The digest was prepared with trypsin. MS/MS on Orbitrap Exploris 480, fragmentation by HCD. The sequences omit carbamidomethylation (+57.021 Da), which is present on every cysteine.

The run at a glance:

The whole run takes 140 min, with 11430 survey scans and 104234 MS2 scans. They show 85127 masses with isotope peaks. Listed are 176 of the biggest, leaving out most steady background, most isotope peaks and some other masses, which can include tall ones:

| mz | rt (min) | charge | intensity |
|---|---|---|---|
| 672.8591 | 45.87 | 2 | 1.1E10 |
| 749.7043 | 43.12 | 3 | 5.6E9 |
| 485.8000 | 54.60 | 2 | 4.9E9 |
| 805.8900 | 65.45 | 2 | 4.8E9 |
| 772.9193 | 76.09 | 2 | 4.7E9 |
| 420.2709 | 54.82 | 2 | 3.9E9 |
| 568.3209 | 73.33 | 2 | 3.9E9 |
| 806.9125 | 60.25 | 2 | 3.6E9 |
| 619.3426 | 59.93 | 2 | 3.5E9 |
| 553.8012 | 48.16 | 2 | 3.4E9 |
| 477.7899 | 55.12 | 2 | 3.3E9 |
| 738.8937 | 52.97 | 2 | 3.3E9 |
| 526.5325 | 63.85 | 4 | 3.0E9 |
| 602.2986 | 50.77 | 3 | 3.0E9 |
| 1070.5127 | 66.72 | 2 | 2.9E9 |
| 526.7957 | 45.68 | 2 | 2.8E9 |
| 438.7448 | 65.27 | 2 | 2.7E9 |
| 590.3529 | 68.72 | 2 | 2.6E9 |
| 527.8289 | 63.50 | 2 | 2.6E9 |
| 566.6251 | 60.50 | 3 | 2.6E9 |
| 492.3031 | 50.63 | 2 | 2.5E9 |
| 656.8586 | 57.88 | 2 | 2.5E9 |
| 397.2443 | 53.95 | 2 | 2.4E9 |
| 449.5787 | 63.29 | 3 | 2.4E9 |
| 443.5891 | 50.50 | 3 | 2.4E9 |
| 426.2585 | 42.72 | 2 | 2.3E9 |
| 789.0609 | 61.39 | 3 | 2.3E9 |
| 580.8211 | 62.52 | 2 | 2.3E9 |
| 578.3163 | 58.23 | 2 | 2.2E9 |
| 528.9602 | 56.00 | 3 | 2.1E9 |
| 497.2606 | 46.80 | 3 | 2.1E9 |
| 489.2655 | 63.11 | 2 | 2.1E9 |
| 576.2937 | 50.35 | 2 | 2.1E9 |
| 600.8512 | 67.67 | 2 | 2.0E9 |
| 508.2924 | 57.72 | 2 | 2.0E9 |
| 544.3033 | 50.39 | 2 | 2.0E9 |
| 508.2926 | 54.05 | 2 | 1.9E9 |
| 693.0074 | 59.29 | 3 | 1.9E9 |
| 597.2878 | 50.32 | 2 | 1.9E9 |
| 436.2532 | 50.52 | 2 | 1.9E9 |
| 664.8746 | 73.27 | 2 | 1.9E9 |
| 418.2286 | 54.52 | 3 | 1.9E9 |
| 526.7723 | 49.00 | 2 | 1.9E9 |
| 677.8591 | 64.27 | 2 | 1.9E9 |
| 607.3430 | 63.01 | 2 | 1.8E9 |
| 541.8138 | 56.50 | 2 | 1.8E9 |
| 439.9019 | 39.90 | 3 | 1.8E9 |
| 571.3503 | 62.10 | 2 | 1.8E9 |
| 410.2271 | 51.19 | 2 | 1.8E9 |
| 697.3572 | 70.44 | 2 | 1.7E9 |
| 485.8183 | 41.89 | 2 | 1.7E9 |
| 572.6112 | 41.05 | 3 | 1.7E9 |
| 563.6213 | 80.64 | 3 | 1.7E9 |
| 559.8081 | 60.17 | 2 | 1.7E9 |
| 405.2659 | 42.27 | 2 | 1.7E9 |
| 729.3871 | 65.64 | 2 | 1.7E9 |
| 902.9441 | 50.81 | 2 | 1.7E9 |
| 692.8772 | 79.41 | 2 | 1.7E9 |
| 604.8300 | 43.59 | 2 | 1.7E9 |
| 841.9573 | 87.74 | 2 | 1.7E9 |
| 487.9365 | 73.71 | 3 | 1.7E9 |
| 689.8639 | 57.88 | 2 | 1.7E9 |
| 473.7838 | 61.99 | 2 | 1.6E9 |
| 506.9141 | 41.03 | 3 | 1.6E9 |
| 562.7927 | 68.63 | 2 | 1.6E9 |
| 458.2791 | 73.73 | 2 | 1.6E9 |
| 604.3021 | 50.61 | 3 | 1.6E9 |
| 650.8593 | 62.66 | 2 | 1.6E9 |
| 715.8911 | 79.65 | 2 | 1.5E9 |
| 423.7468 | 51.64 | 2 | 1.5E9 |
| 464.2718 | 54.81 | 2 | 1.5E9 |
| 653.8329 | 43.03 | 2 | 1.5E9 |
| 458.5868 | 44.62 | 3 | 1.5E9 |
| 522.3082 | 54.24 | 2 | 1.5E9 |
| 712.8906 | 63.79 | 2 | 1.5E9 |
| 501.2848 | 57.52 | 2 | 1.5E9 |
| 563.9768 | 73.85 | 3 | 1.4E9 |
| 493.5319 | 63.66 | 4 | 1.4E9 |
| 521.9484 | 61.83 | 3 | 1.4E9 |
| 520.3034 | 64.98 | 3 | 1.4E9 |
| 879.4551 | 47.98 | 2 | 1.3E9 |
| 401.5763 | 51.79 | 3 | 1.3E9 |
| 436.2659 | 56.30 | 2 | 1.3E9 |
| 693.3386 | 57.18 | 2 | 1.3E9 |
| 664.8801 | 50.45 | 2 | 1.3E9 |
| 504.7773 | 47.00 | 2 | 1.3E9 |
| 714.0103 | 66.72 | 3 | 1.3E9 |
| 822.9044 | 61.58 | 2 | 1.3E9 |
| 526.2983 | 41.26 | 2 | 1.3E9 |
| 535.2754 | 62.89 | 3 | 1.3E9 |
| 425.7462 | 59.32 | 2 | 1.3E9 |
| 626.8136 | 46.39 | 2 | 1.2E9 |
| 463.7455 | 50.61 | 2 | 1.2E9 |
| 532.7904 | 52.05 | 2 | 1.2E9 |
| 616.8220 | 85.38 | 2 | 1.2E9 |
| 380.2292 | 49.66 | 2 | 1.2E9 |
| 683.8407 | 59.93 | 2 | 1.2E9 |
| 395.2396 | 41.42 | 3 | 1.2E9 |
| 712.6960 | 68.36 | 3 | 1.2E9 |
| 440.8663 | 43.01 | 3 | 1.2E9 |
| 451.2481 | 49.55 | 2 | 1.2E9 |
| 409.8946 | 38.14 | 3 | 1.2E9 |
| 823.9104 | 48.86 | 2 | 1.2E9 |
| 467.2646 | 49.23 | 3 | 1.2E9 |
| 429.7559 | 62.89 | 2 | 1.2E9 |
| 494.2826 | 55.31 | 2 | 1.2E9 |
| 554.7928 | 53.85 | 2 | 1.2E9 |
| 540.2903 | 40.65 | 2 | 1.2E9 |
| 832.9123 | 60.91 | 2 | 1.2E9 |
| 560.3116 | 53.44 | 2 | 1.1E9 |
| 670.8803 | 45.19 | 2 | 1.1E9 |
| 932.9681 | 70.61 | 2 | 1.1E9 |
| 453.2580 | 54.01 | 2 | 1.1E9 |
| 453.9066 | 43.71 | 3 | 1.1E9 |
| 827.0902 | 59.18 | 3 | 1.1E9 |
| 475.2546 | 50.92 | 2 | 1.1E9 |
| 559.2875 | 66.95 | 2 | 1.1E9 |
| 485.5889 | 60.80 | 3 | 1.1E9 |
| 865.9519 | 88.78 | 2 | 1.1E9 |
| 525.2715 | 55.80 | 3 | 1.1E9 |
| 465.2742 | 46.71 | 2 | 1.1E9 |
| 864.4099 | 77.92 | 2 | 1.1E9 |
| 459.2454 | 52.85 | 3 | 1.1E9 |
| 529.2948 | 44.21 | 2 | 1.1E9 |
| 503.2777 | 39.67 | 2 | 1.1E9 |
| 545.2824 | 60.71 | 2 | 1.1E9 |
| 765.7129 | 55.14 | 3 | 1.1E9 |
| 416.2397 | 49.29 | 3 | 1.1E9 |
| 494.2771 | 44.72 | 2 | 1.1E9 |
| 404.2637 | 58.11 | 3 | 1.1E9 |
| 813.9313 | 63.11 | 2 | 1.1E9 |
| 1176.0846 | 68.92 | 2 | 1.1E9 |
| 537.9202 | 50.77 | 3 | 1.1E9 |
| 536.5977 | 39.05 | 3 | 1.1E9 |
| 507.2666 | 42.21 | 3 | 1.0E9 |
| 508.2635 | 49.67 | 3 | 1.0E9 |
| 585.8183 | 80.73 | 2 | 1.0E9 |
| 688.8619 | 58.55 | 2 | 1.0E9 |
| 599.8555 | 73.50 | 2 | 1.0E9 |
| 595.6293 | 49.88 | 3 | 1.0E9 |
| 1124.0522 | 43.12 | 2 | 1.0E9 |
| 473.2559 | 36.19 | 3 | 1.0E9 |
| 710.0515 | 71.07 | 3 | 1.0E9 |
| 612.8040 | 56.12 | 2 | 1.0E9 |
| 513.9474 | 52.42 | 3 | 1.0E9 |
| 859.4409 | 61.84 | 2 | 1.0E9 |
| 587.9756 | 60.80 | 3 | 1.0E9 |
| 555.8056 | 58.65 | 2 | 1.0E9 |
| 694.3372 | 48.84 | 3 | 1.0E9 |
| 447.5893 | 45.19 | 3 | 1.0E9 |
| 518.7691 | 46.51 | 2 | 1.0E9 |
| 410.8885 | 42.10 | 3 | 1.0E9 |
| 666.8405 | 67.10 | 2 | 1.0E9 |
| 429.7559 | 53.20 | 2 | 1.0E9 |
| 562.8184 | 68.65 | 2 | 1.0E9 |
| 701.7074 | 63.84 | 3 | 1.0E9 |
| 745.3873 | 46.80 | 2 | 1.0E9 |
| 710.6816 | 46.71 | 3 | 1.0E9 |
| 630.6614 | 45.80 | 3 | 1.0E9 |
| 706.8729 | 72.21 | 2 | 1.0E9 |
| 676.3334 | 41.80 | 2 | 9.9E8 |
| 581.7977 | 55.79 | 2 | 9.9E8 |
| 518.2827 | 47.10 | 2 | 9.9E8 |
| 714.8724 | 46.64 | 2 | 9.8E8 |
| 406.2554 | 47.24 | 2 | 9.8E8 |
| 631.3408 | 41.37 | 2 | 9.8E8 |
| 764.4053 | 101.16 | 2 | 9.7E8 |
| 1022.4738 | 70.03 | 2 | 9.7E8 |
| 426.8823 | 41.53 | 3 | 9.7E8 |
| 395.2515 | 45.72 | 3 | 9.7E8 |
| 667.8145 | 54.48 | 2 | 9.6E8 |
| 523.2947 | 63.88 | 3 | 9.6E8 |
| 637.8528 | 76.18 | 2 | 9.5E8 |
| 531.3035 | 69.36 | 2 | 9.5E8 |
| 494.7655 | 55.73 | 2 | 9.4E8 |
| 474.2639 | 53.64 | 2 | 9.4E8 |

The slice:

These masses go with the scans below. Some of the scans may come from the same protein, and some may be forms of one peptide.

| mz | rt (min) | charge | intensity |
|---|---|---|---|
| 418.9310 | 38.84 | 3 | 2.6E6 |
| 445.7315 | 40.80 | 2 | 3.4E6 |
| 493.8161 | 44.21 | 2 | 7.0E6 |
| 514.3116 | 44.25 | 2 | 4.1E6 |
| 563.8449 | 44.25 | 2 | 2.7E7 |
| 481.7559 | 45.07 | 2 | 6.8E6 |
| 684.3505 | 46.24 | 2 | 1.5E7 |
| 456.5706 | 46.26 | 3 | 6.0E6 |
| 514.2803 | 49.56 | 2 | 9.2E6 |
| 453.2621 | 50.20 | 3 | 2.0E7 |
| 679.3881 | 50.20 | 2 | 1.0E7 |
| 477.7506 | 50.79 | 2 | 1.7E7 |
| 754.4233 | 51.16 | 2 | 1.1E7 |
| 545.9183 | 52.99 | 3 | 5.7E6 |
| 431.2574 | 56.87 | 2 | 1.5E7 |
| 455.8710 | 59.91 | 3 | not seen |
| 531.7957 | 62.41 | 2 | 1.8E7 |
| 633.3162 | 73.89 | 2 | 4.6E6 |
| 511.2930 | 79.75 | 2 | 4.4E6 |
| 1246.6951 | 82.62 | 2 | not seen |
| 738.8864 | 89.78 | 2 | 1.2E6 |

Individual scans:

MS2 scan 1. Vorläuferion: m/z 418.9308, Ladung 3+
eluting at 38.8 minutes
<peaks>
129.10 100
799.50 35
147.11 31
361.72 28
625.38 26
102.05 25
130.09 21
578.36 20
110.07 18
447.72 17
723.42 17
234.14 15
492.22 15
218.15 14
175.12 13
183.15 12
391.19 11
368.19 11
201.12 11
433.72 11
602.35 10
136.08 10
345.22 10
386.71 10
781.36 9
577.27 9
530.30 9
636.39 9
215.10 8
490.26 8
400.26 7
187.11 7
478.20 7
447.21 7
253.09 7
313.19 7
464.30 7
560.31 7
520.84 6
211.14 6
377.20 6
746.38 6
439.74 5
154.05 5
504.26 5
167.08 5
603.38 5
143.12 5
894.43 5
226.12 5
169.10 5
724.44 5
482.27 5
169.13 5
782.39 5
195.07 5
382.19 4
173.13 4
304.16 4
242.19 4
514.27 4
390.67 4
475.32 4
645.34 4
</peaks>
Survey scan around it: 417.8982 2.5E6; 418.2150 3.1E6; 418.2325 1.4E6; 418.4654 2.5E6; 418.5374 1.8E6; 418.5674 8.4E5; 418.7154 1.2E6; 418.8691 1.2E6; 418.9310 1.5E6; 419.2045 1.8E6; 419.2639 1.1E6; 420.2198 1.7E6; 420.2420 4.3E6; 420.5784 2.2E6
Peak assignments: y1 +K = 147.11, y4 +TVK = 475.32, y5 +Q = 603.38, y7 +PV = 799.50, y7++ = 400.26, y8++ +K = 464.30, y9++ +L = 520.84, y10++ +D = 578.36, b2 +VD = 215.10, y1-H2O = 129.10, y1-NH3 = 130.09, a2 = 187.11
Best match: VDLKPVQTVKK
Assignment confidence: 0.99
Competing matches: none in contention
Protein: U32 family peptidase (DWX27_22555, A0AAQ0LJP5, Bacteroides intestinalis)

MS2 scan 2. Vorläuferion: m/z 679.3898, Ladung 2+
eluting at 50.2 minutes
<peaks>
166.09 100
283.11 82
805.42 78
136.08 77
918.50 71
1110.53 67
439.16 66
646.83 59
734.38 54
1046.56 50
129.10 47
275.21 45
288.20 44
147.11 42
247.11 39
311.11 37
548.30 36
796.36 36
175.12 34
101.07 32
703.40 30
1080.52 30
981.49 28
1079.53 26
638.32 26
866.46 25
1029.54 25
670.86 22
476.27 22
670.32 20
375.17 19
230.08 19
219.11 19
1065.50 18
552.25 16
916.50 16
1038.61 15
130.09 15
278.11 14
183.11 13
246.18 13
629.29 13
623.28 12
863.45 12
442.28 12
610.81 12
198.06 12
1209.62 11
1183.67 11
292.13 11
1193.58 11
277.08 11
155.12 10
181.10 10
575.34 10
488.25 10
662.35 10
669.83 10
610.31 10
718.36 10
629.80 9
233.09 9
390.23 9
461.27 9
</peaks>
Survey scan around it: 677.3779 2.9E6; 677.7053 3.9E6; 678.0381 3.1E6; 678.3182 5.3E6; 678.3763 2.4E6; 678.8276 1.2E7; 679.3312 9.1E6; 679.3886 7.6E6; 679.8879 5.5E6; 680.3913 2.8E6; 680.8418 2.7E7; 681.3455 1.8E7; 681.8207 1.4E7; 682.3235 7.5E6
Peak assignments: y1 +R = 175.12, y4 +PVA = 442.28, y9 = 1038.61, b7 = 916.50, b10 +PVA = 1183.67, b9-NH3++ = 548.30, immonium Q = 101.07, immonium Y = 136.08
Best match: YRQQLNIPVAR
Assignment confidence: 0.90
Competing matches: none in contention
Protein: RNA polymerase sigma-54 factor (rpoN, A0A415ND28, Bacteroides intestinalis)
Apparently also in the isolation window: VM(+15.99)EDYGAVTEVK, 2+, precursor 678.82. Ions: y1 = 147.11, y2 = 246.18, b2 = 247.11, y4 = 476.27, y5 = 575.34, y7 = 703.40, y8 = 866.46, y9 = 981.49, y10 = 1110.53

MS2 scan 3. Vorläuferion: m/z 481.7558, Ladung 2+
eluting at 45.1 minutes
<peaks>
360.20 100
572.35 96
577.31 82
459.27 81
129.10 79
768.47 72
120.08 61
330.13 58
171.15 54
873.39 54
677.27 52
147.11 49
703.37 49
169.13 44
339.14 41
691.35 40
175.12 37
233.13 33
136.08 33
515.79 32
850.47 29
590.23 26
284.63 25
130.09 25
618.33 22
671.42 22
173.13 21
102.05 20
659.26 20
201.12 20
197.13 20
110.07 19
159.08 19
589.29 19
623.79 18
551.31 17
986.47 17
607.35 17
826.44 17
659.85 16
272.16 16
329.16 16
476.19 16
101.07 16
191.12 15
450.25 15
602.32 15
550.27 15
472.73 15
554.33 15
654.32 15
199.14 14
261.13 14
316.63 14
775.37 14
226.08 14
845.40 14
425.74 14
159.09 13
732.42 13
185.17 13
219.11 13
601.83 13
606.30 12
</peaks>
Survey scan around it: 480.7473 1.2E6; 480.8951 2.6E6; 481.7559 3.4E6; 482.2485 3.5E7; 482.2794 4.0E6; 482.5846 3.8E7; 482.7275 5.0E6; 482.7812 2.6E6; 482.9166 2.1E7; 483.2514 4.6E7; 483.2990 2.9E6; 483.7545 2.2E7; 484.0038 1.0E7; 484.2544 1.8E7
Peak assignments: y1 +R = 175.12, y5 = 577.31, y6 +N = 691.35, b2 +TG = 159.08, b3 +L = 272.16, immonium Y = 136.08
Best match: TGLNPYAAR
Assignment confidence: 0.90
Competing matches: none in contention
Protein: Hexuronate transporter (exuT, A0A6N2WA00, Bacteroides intestinalis)
Apparently also in the isolation window: RGDM(+15.99)NSPVLVGGAR, 3+, precursor 482.25. Ions: b3 = 329.16, y4 = 360.20, y5 = 459.27, b4 = 476.19, y6 = 572.35, b5 = 590.23, y7 = 671.42, b6 = 677.27, y8 = 768.47, b8 = 873.39, b9 = 986.47

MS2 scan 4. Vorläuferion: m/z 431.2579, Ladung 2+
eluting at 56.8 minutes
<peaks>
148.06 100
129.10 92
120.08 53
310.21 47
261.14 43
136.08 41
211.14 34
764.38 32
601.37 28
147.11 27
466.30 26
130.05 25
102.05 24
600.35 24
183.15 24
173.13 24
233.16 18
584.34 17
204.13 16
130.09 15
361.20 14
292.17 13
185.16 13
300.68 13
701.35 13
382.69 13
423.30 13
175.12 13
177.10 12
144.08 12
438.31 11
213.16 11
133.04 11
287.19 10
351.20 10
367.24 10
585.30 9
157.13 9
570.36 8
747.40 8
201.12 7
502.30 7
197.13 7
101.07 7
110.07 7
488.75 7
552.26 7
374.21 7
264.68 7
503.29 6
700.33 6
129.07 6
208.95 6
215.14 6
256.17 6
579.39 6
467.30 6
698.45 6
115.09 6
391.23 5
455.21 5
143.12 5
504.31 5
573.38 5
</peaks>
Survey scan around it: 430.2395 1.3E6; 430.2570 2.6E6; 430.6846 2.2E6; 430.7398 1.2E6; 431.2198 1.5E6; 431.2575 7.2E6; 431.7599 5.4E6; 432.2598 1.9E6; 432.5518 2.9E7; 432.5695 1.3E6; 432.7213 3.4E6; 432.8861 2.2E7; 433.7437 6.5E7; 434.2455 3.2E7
Peak assignments: y1 +E = 148.06, y2 +L = 261.14, y5 +PIV = 570.36, y6 +K = 698.45, b2 +YK = 292.17, b4 +PI = 502.30, b5 +V = 601.37, y1-H2O = 130.05, b5-NH3 = 584.34, a5 = 573.38, int PIV = 310.21, int PIVL = 423.30, int KPIV = 438.31, immonium E = 102.05, immonium Y = 136.08
Best match: YKPIVLE
Assignment confidence: 0.99
Competing matches: none in contention
Protein: Hexuronate transporter (exuT, A0A6N2WA00, Bacteroides intestinalis)

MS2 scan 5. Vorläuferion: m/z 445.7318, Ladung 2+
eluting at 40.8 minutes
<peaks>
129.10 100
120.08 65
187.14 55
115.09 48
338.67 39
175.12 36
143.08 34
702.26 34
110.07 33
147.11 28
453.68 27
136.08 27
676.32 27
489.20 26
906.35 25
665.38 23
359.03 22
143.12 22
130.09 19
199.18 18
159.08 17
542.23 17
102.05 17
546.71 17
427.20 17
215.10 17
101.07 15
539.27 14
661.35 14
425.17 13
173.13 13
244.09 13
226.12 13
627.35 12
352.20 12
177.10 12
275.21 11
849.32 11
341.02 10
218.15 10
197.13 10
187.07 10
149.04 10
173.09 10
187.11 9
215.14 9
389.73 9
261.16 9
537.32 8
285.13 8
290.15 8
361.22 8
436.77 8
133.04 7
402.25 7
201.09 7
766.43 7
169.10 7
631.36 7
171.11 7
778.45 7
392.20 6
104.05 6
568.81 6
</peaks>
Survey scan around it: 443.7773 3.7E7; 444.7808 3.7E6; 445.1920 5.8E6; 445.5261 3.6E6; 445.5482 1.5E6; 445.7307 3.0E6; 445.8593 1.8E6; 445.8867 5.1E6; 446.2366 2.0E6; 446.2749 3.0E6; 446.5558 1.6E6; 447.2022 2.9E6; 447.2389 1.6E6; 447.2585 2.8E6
Peak assignments: y1 +K = 147.11, y2 +N = 261.16, y3 +M = 392.20, y4 +F = 539.27, y5 +H = 676.32, y5++ = 338.67, b2 +TI = 215.14, b3 +H = 352.20, y1-H2O = 129.10, y1-NH3 = 130.09, b2-H2O = 197.13, a2 = 187.14, immonium M = 104.05, immonium H = 110.07, immonium F = 120.08
Best match: TIHFMNK
Assignment confidence: 0.99
Competing matches: none in contention
Protein: U32 family peptidase (DWX27_22555, A0AAQ0LJP5, Bacteroides intestinalis)
Apparently also in the isolation window: AAVDAGFCDHDR, 3+, precursor 445.19. Ions: b2 = 143.08, y1 = 175.12, y2 = 290.15, y3 = 427.20, y4 = 542.23, y5 = 702.26, y7 = 906.35

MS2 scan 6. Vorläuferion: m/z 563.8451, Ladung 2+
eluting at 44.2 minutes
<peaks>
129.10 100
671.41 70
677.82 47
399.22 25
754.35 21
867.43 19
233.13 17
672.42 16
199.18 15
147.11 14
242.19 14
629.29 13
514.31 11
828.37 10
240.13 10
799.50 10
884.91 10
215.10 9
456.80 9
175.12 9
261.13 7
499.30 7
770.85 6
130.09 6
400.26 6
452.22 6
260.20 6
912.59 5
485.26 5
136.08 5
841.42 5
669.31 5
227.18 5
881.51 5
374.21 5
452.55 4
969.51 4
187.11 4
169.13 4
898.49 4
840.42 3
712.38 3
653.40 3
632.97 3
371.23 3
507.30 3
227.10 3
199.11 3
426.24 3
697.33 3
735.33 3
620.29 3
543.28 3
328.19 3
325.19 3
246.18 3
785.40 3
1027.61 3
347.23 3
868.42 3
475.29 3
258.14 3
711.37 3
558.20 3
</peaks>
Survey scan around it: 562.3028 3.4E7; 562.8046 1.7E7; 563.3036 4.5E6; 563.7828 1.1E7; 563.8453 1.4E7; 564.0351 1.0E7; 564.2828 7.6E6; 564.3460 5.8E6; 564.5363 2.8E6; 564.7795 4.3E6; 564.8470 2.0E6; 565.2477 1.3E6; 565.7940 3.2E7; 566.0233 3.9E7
Compared with scan 1, this peptide measures about 128.09 Da lighter. Recurring here: scan 1's b2 and y1. Moved by the same mass, divided by the ion's charge: that scan's y4 to 347.23 (y3 here), y5 to 475.29 (y4 here), y7 to 671.41 (y6 here), y9++ to 456.80 (y8++ here), y10++ to 514.31 (y9++ here).
Peak assignments: y1 +K = 147.11, y2 +V = 246.18, y3 +T = 347.23, y4 +Q = 475.29, y6 +PV = 671.41, y7 +K = 799.50, y8 +L = 912.59, y8++ = 456.80, y9 +D = 1027.61, y9++ = 514.31, b2 +VD = 215.10, b3 +L = 328.19, b8 = 881.51, y1-H2O = 129.10, y1-NH3 = 130.09, y6-H2O = 653.40, a2 = 187.11, int PVQ = 325.19
Best match: VDLKPVQTVK
Assignment confidence: 0.99
Competing matches: none in contention
Protein: U32 family peptidase (DWX27_22555, A0AAQ0LJP5, Bacteroides intestinalis)
Apparently also in the isolation window: M(+15.99)IIGGGSAYSR, 2+, precursor 564.28. Ions: y1 = 175.12, b2 = 261.13, b3 = 374.21, y7 = 697.33, y8 = 754.35, y9 = 867.43

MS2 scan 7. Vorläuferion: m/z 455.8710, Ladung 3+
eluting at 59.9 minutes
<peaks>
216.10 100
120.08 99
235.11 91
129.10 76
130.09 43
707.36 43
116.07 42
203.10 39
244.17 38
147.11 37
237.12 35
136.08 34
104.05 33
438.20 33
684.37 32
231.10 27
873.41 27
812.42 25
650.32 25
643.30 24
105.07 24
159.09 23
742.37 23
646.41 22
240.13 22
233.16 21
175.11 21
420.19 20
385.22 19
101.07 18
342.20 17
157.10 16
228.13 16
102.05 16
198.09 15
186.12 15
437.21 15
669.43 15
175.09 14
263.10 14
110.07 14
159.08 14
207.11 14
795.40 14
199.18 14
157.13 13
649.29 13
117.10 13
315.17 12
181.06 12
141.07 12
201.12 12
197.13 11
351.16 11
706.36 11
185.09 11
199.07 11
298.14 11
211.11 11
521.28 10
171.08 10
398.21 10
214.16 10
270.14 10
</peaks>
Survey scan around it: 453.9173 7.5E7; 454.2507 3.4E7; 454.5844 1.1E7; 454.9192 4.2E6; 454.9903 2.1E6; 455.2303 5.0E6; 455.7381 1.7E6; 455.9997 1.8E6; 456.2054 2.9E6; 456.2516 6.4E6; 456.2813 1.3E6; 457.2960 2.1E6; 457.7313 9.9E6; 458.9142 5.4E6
Peak assignments: y1 +K = 147.11, y3 +HT = 385.22, y5 +EE = 643.30, y6 +V = 742.37, y7 +M = 873.41, y7++ = 437.21, b2 +DF = 263.10, y1-H2O = 129.10, y1-NH3 = 130.09, y2-NH3++ = 116.07, a2 = 235.11, immonium E = 102.05, immonium M = 104.05, immonium H = 110.07, immonium F = 120.08
Best match: DFTEMVEEHTK
Assignment confidence: 0.99
Competing matches: none in contention
Protein: RNA polymerase sigma-54 factor (rpoN, A0A415ND28, Bacteroides intestinalis)

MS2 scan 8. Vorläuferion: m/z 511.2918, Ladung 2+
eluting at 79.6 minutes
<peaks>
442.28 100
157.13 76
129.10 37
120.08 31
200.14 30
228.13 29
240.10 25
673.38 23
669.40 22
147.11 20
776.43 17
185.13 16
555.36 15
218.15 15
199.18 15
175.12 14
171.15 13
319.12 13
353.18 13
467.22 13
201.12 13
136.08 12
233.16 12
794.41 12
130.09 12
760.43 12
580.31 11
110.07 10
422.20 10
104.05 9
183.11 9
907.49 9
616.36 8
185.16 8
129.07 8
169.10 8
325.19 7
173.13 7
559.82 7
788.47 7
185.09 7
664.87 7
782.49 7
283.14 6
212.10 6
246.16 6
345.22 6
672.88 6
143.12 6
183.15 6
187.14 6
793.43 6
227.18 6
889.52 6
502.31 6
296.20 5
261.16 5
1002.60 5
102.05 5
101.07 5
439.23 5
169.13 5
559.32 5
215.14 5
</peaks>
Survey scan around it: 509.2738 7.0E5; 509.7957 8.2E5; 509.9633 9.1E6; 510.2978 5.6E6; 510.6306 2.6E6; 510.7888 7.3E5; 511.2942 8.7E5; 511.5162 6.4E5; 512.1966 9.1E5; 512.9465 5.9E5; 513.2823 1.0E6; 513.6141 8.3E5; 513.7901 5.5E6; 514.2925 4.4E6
Relative to scan 2, this peptide measures about 336.20 Da lighter. Shared peaks include scan 2's y1 and y4. Shifted by that mass: scan 2's b7 to 580.31 (b5 here).
Peak assignments: y1 +R = 175.12, y2 +A = 246.16, y3 +V = 345.22, y4 +P = 442.28, y5 +I = 555.36, y6 +N = 669.40, y7 +L = 782.49, b2 +(-17.03)-QQ = 240.10, b3 +L = 353.18, b4 +N = 467.22, b5 +I = 580.31, b7 +PV = 776.43, a2 = 212.10, a3 = 325.19, a4 = 439.23, immonium Q = 101.07
Best match: (-17.03)-QQLNIPVAR
Assignment confidence: 0.99
Competing matches: none in contention
Protein: RNA polymerase sigma-54 factor (rpoN, A0A415ND28, Bacteroides intestinalis)

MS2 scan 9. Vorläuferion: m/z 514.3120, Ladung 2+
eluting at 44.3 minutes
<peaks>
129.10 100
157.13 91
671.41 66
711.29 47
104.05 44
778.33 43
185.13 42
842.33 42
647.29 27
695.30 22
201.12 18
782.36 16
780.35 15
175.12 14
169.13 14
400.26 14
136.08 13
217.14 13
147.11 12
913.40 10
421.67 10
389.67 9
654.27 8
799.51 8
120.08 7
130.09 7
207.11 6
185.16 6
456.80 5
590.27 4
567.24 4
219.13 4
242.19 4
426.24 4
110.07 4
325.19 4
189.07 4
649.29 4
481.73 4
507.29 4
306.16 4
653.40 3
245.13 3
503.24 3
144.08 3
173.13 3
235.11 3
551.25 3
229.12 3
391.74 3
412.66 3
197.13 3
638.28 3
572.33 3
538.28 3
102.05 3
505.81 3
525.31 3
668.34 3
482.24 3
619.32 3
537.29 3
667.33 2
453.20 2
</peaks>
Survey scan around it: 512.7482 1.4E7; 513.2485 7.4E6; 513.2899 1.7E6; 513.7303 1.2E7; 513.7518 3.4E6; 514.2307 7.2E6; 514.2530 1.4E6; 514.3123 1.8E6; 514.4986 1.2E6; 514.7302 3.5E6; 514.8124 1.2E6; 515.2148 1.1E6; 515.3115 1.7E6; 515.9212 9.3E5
Compared with scan 6, the neutral mass is about 99.07 Da lighter. The two peak together, so the shorter may have broken off the longer in the ion source. Recurring here: scan 6's y1, y6, y7 and y8++. Shifted by that mass: that scan's b3 to 229.12 (b2 here).
Peak assignments: y1 +K = 147.11, y6 = 671.41, y7 +K = 799.51, y7++ = 400.26, y8++ +L = 456.80, b2 +DL = 229.12, y1-H2O = 129.10, y1-NH3 = 130.09, y6-H2O = 653.40, y7-NH3++ = 391.74, a2 = 201.12
Best match: DLKPVQTVK
Assignment confidence: 0.95
Competing matches: none in contention
Protein: U32 family peptidase (DWX27_22555, A0AAQ0LJP5, Bacteroides intestinalis)

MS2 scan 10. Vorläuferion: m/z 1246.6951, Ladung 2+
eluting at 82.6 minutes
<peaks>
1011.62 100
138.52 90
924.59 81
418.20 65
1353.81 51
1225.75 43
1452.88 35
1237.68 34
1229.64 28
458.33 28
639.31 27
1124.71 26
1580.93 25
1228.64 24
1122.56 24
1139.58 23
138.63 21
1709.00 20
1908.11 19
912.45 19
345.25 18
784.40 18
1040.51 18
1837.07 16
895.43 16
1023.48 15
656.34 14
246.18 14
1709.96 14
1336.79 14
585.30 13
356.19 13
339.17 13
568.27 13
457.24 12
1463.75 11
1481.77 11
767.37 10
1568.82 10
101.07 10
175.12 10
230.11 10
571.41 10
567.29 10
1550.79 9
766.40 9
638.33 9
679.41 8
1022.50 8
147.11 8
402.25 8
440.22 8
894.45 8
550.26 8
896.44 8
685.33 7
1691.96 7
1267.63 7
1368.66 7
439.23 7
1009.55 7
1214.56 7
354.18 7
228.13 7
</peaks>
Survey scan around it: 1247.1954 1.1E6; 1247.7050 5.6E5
Peak assignments: y1 +K = 147.11, y2 +V = 246.18, y3 +V = 345.25, y4 +L = 458.33, y5 +I = 571.41, y8 +PQQ = 924.59, y9 +S = 1011.62, y10 +L = 1124.71, y11 +T = 1225.75, y12 +Q = 1353.81, y13 +V = 1452.88, y14 +Q = 1580.93, y15 +Q = 1709.00, y16 +Q = 1837.07, y17 +A = 1908.11, b2 +QV = 228.13, b3 +Q = 356.19, b4 +T = 457.24, b5 +Q = 585.30, b6 +A = 656.34, b7 +Q = 784.40, b8 +Q = 912.45, b9 +Q = 1040.51, b10 +V = 1139.58, b11 +Q = 1267.63, b13 +TL = 1481.77, b14 +S = 1568.82, y12-NH3 = 1336.79, y15-NH3 = 1691.96, b3-NH3 = 339.17, b4-H2O = 439.23, b4-NH3 = 440.22, b5-H2O = 567.29, b5-NH3 = 568.27, b6-H2O = 638.33, b6-NH3 = 639.31, b7-NH3 = 767.37, b8-H2O = 894.45, b8-NH3 = 895.43, b9-H2O = 1022.50, b9-NH3 = 1023.48, b10-NH3 = 1122.56, b13-H2O = 1463.75, b14-H2O = 1550.79, a1 = 101.07, precursor-H2O++ = 1237.68, int QT = 230.11, int PQQ = 354.18, int PQQILV = 679.41
Best match: QVQTQAQQQVQTLSPQQILVVK
Assignment confidence: 0.99
Competing matches: none in contention
Protein: RNA polymerase sigma-54 factor (rpoN, A0A415ND28, Bacteroides intestinalis)

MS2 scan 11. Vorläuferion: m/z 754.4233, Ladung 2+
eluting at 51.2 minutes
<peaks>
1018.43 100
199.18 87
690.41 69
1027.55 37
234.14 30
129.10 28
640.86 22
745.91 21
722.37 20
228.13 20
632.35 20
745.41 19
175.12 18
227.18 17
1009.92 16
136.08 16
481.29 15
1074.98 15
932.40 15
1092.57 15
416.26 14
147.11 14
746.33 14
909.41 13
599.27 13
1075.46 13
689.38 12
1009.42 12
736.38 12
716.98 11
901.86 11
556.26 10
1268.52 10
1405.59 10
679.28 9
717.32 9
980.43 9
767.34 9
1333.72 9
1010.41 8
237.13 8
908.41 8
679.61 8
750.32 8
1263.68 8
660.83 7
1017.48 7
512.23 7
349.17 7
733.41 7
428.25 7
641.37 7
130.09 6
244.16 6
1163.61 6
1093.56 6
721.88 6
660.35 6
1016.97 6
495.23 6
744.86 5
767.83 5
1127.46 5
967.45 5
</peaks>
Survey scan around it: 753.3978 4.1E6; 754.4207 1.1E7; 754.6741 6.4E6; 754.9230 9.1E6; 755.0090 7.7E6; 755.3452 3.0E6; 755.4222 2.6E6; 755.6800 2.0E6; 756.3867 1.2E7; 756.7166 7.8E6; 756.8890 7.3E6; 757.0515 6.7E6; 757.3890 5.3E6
Peak assignments: y1 +R = 175.12, y4 +AIG = 416.26, y11 = 1027.55, y13++ +PR = 640.86, b2 +LN = 228.13, b4 +PR = 481.29, b11 = 1092.57, b12 +A = 1163.61, b14 +IG = 1333.72, y13-NH3 = 1263.68, y13-NH3++ = 632.35, b7-NH3 = 689.38, precursor-H2O++ = 745.41, precursor-NH3++ = 745.91
Best match: LNPRPGASLGEAIGR
Assignment confidence: 0.90
Competing matches: none in contention
Protein: RNA polymerase sigma-54 factor (rpoN, A0A415ND28, Bacteroides intestinalis)
Apparently also in the isolation window: IIGDNTDKHCQAYFSYDSK, 3+, precursor 754.67. Ions: y1 = 147.11, b2 = 227.18, y2 = 234.14, y3 = 349.17, y4 = 512.23, y5 = 599.27, y8 = 980.43, y10 = 1268.52

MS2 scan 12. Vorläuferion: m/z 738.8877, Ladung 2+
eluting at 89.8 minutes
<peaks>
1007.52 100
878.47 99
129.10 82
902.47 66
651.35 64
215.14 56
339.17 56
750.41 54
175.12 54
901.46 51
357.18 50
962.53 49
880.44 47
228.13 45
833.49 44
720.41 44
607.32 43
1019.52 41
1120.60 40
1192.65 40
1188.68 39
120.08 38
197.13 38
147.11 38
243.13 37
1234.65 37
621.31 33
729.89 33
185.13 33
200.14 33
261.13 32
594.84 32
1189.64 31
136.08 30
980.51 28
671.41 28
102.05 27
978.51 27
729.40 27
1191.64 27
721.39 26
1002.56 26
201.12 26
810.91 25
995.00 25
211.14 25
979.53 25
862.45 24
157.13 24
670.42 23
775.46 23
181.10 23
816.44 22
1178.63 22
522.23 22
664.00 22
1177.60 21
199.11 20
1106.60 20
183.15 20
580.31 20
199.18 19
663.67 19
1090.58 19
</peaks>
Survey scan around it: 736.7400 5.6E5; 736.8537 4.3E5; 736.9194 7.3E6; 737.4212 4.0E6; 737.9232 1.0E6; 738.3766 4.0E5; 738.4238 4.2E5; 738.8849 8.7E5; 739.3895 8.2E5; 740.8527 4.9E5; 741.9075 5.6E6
Peak assignments: y1 +R = 175.12, y4 +EIY = 580.31, y5 +A = 651.35, y6 +V = 750.41, y7 +Q = 878.47, y8 +E = 1007.52, y9 +L = 1120.60, y10 +N = 1234.65, b2 +EL = 243.13, b3 +N = 357.18, b3-H2O = 339.17, b8-NH3 = 880.44, a1 = 102.05, a2 = 215.14, immonium Y = 136.08
Best match: ELNLEQVAEIYR
Assignment confidence: 0.99
Competing matches: none in contention
Protein: U32 family peptidase (DWX27_22555, A0AAQ0LJP5, Bacteroides intestinalis)
Apparently also in the isolation window: EAANQELLDFVAR, 2+, precursor 738.38. Ions: y5 = 607.32, y6 = 720.41, y7 = 833.49, y8 = 962.53

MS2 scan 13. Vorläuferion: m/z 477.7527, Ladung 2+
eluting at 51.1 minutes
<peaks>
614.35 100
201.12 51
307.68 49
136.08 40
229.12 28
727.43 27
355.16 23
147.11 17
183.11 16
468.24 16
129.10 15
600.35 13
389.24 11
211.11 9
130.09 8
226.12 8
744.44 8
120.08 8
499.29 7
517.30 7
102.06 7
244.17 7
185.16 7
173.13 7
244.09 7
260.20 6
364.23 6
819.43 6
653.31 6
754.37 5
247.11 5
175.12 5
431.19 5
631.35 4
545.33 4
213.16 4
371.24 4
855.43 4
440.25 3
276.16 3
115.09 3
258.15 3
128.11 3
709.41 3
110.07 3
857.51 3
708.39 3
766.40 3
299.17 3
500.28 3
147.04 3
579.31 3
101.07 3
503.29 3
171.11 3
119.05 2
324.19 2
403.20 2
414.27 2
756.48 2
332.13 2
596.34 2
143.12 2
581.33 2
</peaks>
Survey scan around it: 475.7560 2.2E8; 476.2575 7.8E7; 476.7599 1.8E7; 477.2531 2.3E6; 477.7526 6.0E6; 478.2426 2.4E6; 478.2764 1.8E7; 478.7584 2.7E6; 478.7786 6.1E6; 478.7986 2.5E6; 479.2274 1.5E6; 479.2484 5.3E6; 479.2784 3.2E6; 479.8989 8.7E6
Peak assignments: y1 +K = 147.11, y2 +P = 244.17, y6 = 754.37, y7 +T = 855.43, b2 +VT = 201.12, y1-H2O = 129.10, y1-NH3 = 130.09, b2-H2O = 183.11, a2 = 173.13, immonium E = 102.06, immonium F = 120.08, immonium Y = 136.08
Best match: VTAEYFPK
Assignment confidence: 0.90
Competing matches: none in contention
Protein: Hexuronate transporter (exuT, A0A6N2WA00, Bacteroides intestinalis)
Apparently also in the isolation window: EVLPQEIK, 2+, precursor 478.28. Ions: b2 = 229.12, y2 = 260.20, y3 = 389.24, y4 = 517.30, y5 = 614.35, y6 = 727.43

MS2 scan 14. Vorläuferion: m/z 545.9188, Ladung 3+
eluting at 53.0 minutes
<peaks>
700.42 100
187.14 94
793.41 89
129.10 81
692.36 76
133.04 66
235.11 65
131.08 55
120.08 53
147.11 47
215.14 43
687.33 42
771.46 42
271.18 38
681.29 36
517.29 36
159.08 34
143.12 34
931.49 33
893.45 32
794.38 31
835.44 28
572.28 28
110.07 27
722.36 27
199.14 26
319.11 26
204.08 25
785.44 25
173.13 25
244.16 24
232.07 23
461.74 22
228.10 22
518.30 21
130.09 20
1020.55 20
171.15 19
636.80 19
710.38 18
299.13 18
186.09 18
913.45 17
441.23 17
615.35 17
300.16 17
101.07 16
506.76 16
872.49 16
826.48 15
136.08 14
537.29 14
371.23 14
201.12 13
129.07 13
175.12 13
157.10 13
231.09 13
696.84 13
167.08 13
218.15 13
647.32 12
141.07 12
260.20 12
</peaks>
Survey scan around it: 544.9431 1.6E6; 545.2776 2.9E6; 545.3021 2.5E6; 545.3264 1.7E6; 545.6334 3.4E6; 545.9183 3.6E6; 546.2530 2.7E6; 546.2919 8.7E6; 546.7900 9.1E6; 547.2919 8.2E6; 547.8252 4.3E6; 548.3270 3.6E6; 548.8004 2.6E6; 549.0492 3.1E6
Peak assignments: y1 +R = 175.12, y4 +TKN = 518.30, y7 +EEH = 913.45, y8++ +V = 506.76, y9++ +M = 572.28, y10++ +E = 636.80, y11++ +T = 687.33, a2 = 235.11, immonium H = 110.07, immonium F = 120.08
Best match: DFTEMVEEHTKNR
Assignment confidence: 0.99
Competing matches: none in contention
Protein: RNA polymerase sigma-54 factor (rpoN, A0A415ND28, Bacteroides intestinalis)

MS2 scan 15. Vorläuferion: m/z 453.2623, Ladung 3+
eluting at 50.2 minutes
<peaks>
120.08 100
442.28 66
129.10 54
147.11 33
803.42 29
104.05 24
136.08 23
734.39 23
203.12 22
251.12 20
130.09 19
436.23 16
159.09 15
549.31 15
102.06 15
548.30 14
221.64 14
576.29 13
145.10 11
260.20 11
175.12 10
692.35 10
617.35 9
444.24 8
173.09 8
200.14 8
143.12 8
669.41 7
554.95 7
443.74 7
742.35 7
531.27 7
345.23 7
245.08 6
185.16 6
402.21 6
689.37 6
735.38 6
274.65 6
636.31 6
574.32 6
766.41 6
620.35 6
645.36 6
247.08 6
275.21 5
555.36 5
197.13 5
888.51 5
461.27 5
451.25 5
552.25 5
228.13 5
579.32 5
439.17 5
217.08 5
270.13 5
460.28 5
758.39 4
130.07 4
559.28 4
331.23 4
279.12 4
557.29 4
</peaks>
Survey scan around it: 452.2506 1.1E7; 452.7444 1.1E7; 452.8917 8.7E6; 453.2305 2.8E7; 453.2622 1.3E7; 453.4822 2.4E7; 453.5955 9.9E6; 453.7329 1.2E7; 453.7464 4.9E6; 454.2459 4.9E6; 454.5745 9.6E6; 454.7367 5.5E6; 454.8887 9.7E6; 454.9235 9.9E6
Compared with scan 8, the neutral mass is about 336.20 Da heavier. Recurring here: that scan's y1, y3, y4, y5 and y6. Moved by the same mass: that scan's b2 to 576.29 (b4 here), b3 to 689.37 (b5 here), b4 to 803.42 (b6 here).
Peak assignments: y1 +R = 175.12, y3 +VA = 345.23, y4 +P = 442.28, y4++ = 221.64, y5 +I = 555.36, y6 +N = 669.41, b4 = 576.29, b5 +L = 689.37, b6 +N = 803.42, b6++ = 402.21, b9-NH3++ = 548.30, immonium Y = 136.08
Best match: YRQQLNIPVAR
Assignment confidence: 0.99
Competing matches: none in contention
Protein: RNA polymerase sigma-54 factor (rpoN, A0A415ND28, Bacteroides intestinalis)
Apparently also in the isolation window: TANALGFGR, 2+, precursor 453.74. Ions: b2 = 173.09, y4 = 436.23, y5 = 549.31, y6 = 620.35, y7 = 734.39

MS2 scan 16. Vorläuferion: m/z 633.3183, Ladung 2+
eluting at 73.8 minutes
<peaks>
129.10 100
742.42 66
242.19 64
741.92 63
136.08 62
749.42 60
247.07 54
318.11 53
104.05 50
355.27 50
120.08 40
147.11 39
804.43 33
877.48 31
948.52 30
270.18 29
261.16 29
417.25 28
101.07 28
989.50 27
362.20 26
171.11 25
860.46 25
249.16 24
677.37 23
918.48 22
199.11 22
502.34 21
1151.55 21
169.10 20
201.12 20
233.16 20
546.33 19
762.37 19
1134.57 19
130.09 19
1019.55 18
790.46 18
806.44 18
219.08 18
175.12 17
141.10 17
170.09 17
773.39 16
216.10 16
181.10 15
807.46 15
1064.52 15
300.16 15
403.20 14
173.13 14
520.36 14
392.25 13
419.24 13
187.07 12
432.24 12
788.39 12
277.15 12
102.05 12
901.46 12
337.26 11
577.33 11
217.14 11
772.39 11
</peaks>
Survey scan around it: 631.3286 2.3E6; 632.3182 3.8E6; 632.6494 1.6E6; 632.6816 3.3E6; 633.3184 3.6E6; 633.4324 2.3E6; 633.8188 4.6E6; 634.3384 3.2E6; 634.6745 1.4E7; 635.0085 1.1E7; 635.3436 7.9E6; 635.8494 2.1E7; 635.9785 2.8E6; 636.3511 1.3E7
Peak assignments: y1 +K = 147.11, y4 +DAV = 432.24, y7 +GFI = 749.42, y8 +Q = 877.48, y9 +A = 948.52, y10 +A = 1019.55, y11 +D = 1134.57, b2 +MD = 247.07, b3 +A = 318.11, y1-H2O = 129.10, y1-NH3 = 130.09, y8-NH3 = 860.46, a2 = 219.08, int IDA = 300.16, immonium Q = 101.07, immonium M = 104.05, immonium F = 120.08
Best match: MDAAQGFIDAVK
Assignment confidence: 0.90
Competing matches: none in contention
Protein: RNA polymerase sigma-54 factor (rpoN, A0A415ND28, Bacteroides intestinalis)
Apparently also in the isolation window: GGTPTPPKEILQMAISQK, 3+, precursor 632.68. Ions: b3 = 216.10, y3 = 362.20, y5 = 546.33, y6 = 677.37

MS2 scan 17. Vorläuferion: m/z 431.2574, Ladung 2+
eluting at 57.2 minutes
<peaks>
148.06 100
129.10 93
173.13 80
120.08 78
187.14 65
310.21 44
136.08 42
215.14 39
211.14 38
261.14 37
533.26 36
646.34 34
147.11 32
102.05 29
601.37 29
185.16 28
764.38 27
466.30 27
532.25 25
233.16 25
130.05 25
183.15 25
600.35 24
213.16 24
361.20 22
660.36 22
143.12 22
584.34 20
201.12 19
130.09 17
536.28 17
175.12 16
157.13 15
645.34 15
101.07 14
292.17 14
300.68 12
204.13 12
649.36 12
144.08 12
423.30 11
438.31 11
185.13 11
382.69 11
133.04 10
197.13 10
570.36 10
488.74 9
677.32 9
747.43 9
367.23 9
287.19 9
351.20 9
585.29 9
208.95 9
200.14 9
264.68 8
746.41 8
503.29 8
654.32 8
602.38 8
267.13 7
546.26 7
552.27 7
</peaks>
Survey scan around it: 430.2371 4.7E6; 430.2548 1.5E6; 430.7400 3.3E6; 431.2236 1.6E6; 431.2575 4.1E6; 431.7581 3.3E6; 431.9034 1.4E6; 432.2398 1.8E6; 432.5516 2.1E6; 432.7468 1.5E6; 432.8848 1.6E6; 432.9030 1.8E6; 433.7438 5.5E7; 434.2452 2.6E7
The same precursor as scan 4 and at about the same time. Shared peaks include scan 4's b2, b5, y1, y2 and y5.
Peak assignments: y1 +E = 148.06, y2 +L = 261.14, y5 +PIV = 570.36, b2 +YK = 292.17, b5 +PIV = 601.37, y1-H2O = 130.05, b5-NH3 = 584.34, immonium E = 102.05, immonium Y = 136.08
Best match: YKPIVLE
Assignment confidence: 0.90
Competing matches: none in contention
Protein: Hexuronate transporter (exuT, A0A6N2WA00, Bacteroides intestinalis)

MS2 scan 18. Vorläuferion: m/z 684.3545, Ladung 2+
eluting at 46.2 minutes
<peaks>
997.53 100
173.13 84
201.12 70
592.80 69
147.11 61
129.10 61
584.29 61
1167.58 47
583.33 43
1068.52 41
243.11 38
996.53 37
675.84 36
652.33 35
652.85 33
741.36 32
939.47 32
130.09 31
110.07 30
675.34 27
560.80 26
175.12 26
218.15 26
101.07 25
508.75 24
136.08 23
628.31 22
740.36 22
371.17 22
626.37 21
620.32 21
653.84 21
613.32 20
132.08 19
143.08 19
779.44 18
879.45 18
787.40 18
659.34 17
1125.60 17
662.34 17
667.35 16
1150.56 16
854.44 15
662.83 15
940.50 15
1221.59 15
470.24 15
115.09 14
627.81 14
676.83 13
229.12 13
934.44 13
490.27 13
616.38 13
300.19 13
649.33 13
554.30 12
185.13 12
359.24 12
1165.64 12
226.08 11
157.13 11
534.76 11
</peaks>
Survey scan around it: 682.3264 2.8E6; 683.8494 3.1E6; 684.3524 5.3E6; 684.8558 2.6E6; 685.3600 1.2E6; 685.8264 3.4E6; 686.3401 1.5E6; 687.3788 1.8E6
Peak assignments: y1 +R = 175.12, y3 +AI = 359.24, y5 +KE = 616.38, y6 +Y = 779.44, y7 +C = 939.47, y7++ = 470.24, y8 +E = 1068.52, y8++ = 534.76, y9 +V = 1167.58, y9++ = 584.29, b2 +TV = 201.12, b3 +V = 300.19, y9-NH3 = 1150.56, a2 = 173.13, precursor-H2O++ = 675.34, precursor-NH3++ = 675.84, immonium Y = 136.08
Best match: TVVECYKEAIR
Assignment confidence: 0.99
Competing matches: none in contention
Protein: U32 family peptidase (DWX27_22555, A0AAQ0LJP5, Bacteroides intestinalis)

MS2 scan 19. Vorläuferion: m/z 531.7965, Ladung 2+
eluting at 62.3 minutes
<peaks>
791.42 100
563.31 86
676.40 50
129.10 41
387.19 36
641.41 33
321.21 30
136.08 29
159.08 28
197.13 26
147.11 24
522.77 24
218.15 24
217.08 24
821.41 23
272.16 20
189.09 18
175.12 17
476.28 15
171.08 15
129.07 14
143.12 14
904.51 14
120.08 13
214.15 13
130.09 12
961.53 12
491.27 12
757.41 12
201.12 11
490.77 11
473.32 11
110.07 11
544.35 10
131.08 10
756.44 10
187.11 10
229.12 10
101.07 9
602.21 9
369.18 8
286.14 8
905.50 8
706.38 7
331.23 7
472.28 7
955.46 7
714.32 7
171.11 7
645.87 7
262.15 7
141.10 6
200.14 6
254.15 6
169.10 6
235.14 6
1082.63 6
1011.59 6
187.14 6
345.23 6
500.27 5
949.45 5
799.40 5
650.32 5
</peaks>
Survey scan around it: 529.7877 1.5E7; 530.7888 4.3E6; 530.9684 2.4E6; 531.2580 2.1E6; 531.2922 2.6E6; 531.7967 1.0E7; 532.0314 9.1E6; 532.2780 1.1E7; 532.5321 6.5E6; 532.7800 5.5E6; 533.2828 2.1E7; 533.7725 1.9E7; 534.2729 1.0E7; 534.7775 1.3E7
Peak assignments: y1 +R = 175.12, y2 +S = 262.15, y4 +TI = 476.28, y5 +S = 563.31, y6 +I = 676.40, y7 +D = 791.42, y8 +L = 904.51, y9 +G = 961.53, b2 +TG = 159.08, b3 +L = 272.16, b4 +D = 387.19, b5 +I = 500.27, b3-H2O = 254.15, b4-H2O = 369.18, a2 = 131.08, a5 = 472.28, int GLD = 286.14
Best match: TGLDISTISR
Assignment confidence: 0.90
Competing matches: none in contention
Protein: RNA polymerase sigma-54 factor (rpoN, A0A415ND28, Bacteroides intestinalis)
Apparently also in the isolation window: TDVYENLHAAGVVDPAKVAR, 4+, precursor 532.03. Ions: b2 = 217.08, y3 = 345.23, y4 = 473.32, y5 = 544.35, y6 = 641.41, y7 = 756.44, y10 = 1011.59, y11 = 1082.63

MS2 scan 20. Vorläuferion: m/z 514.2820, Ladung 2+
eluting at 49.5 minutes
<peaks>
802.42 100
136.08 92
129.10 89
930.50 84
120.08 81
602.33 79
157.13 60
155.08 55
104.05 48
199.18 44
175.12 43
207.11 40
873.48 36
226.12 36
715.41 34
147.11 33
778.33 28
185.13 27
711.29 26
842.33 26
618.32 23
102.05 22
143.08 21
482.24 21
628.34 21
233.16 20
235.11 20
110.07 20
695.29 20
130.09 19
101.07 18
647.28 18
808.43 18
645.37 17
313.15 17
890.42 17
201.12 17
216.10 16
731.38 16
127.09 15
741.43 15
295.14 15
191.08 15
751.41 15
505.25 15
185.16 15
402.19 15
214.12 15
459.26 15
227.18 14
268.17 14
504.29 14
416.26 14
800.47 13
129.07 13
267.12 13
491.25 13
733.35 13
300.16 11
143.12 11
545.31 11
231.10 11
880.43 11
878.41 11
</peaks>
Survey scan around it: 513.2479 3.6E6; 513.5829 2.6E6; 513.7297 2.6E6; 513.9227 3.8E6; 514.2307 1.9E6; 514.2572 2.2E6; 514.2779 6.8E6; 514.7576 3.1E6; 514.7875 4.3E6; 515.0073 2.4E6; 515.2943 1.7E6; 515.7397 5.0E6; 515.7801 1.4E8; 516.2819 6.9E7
Peak assignments: y1 +R = 175.12, y4 +AIG = 416.26, y5 +E = 545.31, y6 +G = 602.33, y7 +L = 715.41, y9 +AS = 873.48, y10 +G = 930.50, b2 +PG = 155.08, b3 +A = 226.12, b4 +S = 313.15, b4-H2O = 295.14, a2 = 127.09, int GAS = 216.10, int LGE = 300.16, immonium E = 102.05
Best match: PGASLGEAIGR
Assignment confidence: 0.99
Competing matches: none in contention
Protein: RNA polymerase sigma-54 factor (rpoN, A0A415ND28, Bacteroides intestinalis)

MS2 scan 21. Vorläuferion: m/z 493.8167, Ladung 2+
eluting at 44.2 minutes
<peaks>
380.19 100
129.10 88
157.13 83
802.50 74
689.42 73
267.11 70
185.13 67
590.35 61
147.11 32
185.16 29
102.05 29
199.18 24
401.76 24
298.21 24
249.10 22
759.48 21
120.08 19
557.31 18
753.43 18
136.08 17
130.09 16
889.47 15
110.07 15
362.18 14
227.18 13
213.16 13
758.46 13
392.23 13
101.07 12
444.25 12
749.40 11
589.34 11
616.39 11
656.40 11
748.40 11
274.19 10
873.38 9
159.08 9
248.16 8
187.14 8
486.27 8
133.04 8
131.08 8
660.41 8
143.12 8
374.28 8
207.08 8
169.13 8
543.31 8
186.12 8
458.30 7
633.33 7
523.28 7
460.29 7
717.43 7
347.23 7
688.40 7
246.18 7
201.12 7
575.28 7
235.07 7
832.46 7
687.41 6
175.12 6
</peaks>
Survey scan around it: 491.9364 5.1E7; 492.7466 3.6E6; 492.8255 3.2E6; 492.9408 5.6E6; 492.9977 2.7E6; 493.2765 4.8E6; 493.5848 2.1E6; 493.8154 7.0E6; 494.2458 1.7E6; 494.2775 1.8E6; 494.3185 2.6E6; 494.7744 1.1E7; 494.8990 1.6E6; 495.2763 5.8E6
Peak assignments: y1 +K = 147.11, y2 +V = 246.18, y3 +K = 374.28, y5 +TD = 590.35, y6 +V = 689.42, y7 +L = 802.50, y7++ = 401.76, y8++ +L = 458.30, b2 +AL = 185.13, b3 +L = 298.21, y1-H2O = 129.10, y1-NH3 = 130.09, a2 = 157.13, int VTDK = 444.25
Best match: ALLVTDKVK
Assignment confidence: 0.99
Competing matches: none in contention
Protein: Hint domain-containing protein (DWX27_02775, A0AAQ0LPM4, Bacteroides intestinalis)

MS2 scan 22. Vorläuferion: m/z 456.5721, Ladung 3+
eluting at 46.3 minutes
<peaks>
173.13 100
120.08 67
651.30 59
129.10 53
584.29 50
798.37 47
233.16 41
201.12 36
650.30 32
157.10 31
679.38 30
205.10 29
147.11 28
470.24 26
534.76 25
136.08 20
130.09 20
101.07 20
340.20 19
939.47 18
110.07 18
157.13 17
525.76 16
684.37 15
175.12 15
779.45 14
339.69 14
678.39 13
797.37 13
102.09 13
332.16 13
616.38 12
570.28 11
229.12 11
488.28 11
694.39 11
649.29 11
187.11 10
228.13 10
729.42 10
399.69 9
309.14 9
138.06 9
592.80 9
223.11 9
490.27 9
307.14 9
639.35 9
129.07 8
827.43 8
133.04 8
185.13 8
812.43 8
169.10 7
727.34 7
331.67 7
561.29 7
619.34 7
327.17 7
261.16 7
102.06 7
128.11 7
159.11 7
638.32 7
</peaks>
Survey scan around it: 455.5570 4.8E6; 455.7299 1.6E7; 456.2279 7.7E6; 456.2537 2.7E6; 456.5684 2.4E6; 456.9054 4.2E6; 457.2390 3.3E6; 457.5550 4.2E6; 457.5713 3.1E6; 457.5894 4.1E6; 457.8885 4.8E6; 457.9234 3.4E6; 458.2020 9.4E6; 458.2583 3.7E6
Same neutral mass as scan 18, at another charge and at about the same time. Shared peaks include scan 18's b2, y1, y5, y6, y7, y7++, y8++ and y9++.
Peak assignments: y1 +R = 175.12, y4 +EAI = 488.28, y5 +K = 616.38, y6 +Y = 779.45, y7 +C = 939.47, y7++ = 470.24, y8++ +E = 534.76, y9++ +V = 584.29, b2 +TV = 201.12, y8-H2O++ = 525.76, a2 = 173.13, immonium E = 102.06, immonium C(cam) = 133.04, immonium Y = 136.08
Best match: TVVECYKEAIR
Assignment confidence: 0.99
Competing matches: none in contention
Protein: U32 family peptidase (DWX27_22555, A0AAQ0LJP5, Bacteroides intestinalis)

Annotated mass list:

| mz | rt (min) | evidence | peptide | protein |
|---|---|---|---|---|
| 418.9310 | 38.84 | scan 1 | VDLKPVQTVKK | U32 family peptidase (A0AAQ0LJP5) |
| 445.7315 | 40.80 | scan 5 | TIHFMNK | U32 family peptidase (A0AAQ0LJP5) |
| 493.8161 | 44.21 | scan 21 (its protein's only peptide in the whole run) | ALLVTDKVK | Hint domain-containing protein (A0AAQ0LPM4) (rests on one peptide) |
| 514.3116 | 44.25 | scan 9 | DLKPVQTVK | U32 family peptidase (A0AAQ0LJP5) |
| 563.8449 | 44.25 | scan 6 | VDLKPVQTVK | U32 family peptidase (A0AAQ0LJP5) |
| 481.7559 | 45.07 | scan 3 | TGLNPYAAR | exuT |
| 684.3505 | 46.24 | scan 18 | TVVECYKEAIR | U32 family peptidase (A0AAQ0LJP5) |
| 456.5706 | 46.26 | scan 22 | TVVECYKEAIR | U32 family peptidase (A0AAQ0LJP5) |
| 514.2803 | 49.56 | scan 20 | PGASLGEAIGR | rpoN |
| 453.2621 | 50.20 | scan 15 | YRQQLNIPVAR | rpoN |
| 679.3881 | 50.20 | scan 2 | YRQQLNIPVAR | rpoN |
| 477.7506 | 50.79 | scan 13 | VTAEYFPK | exuT |
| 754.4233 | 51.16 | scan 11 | LNPRPGASLGEAIGR | rpoN |
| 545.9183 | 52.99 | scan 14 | DFTEMVEEHTKNR | rpoN |
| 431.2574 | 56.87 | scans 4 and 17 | YKPIVLE | exuT |
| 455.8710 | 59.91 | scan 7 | DFTEMVEEHTK | rpoN |
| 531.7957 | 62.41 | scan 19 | TGLDISTISR | rpoN |
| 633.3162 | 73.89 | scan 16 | MDAAQGFIDAVK | rpoN |
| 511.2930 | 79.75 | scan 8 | (-17.03)-QQLNIPVAR | rpoN |
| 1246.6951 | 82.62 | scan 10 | QVQTQAQQQVQTLSPQQILVVK | rpoN |
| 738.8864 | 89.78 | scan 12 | ELNLEQVAEIYR | U32 family peptidase (A0AAQ0LJP5) |

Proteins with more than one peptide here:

- Scans 1, 5, 6, 9, 12, 18 and 22: 6 peptides of U32 family peptidase (DWX27_22555, A0AAQ0LJP5, Bacteroides intestinalis). These scans cover residues 145-156, 239-245, 268-278 and 380-390 of its 429 residues.
- Scans 2, 7, 8, 10, 11, 14, 15, 16, 19 and 20: 9 peptides of RNA polymerase sigma-54 factor (rpoN, A0A415ND28, Bacteroides intestinalis). These scans cover residues 7-28, 264-278, 314-326, 344-355, 396-405 and 483-493 of its 496 residues.
- Scans 3, 4, 13 and 17: 3 peptides of Hexuronate transporter (exuT, A0A6N2WA00, Bacteroides intestinalis). These scans cover residues 159-166, 337-345 and 499-505 of its 505 residues.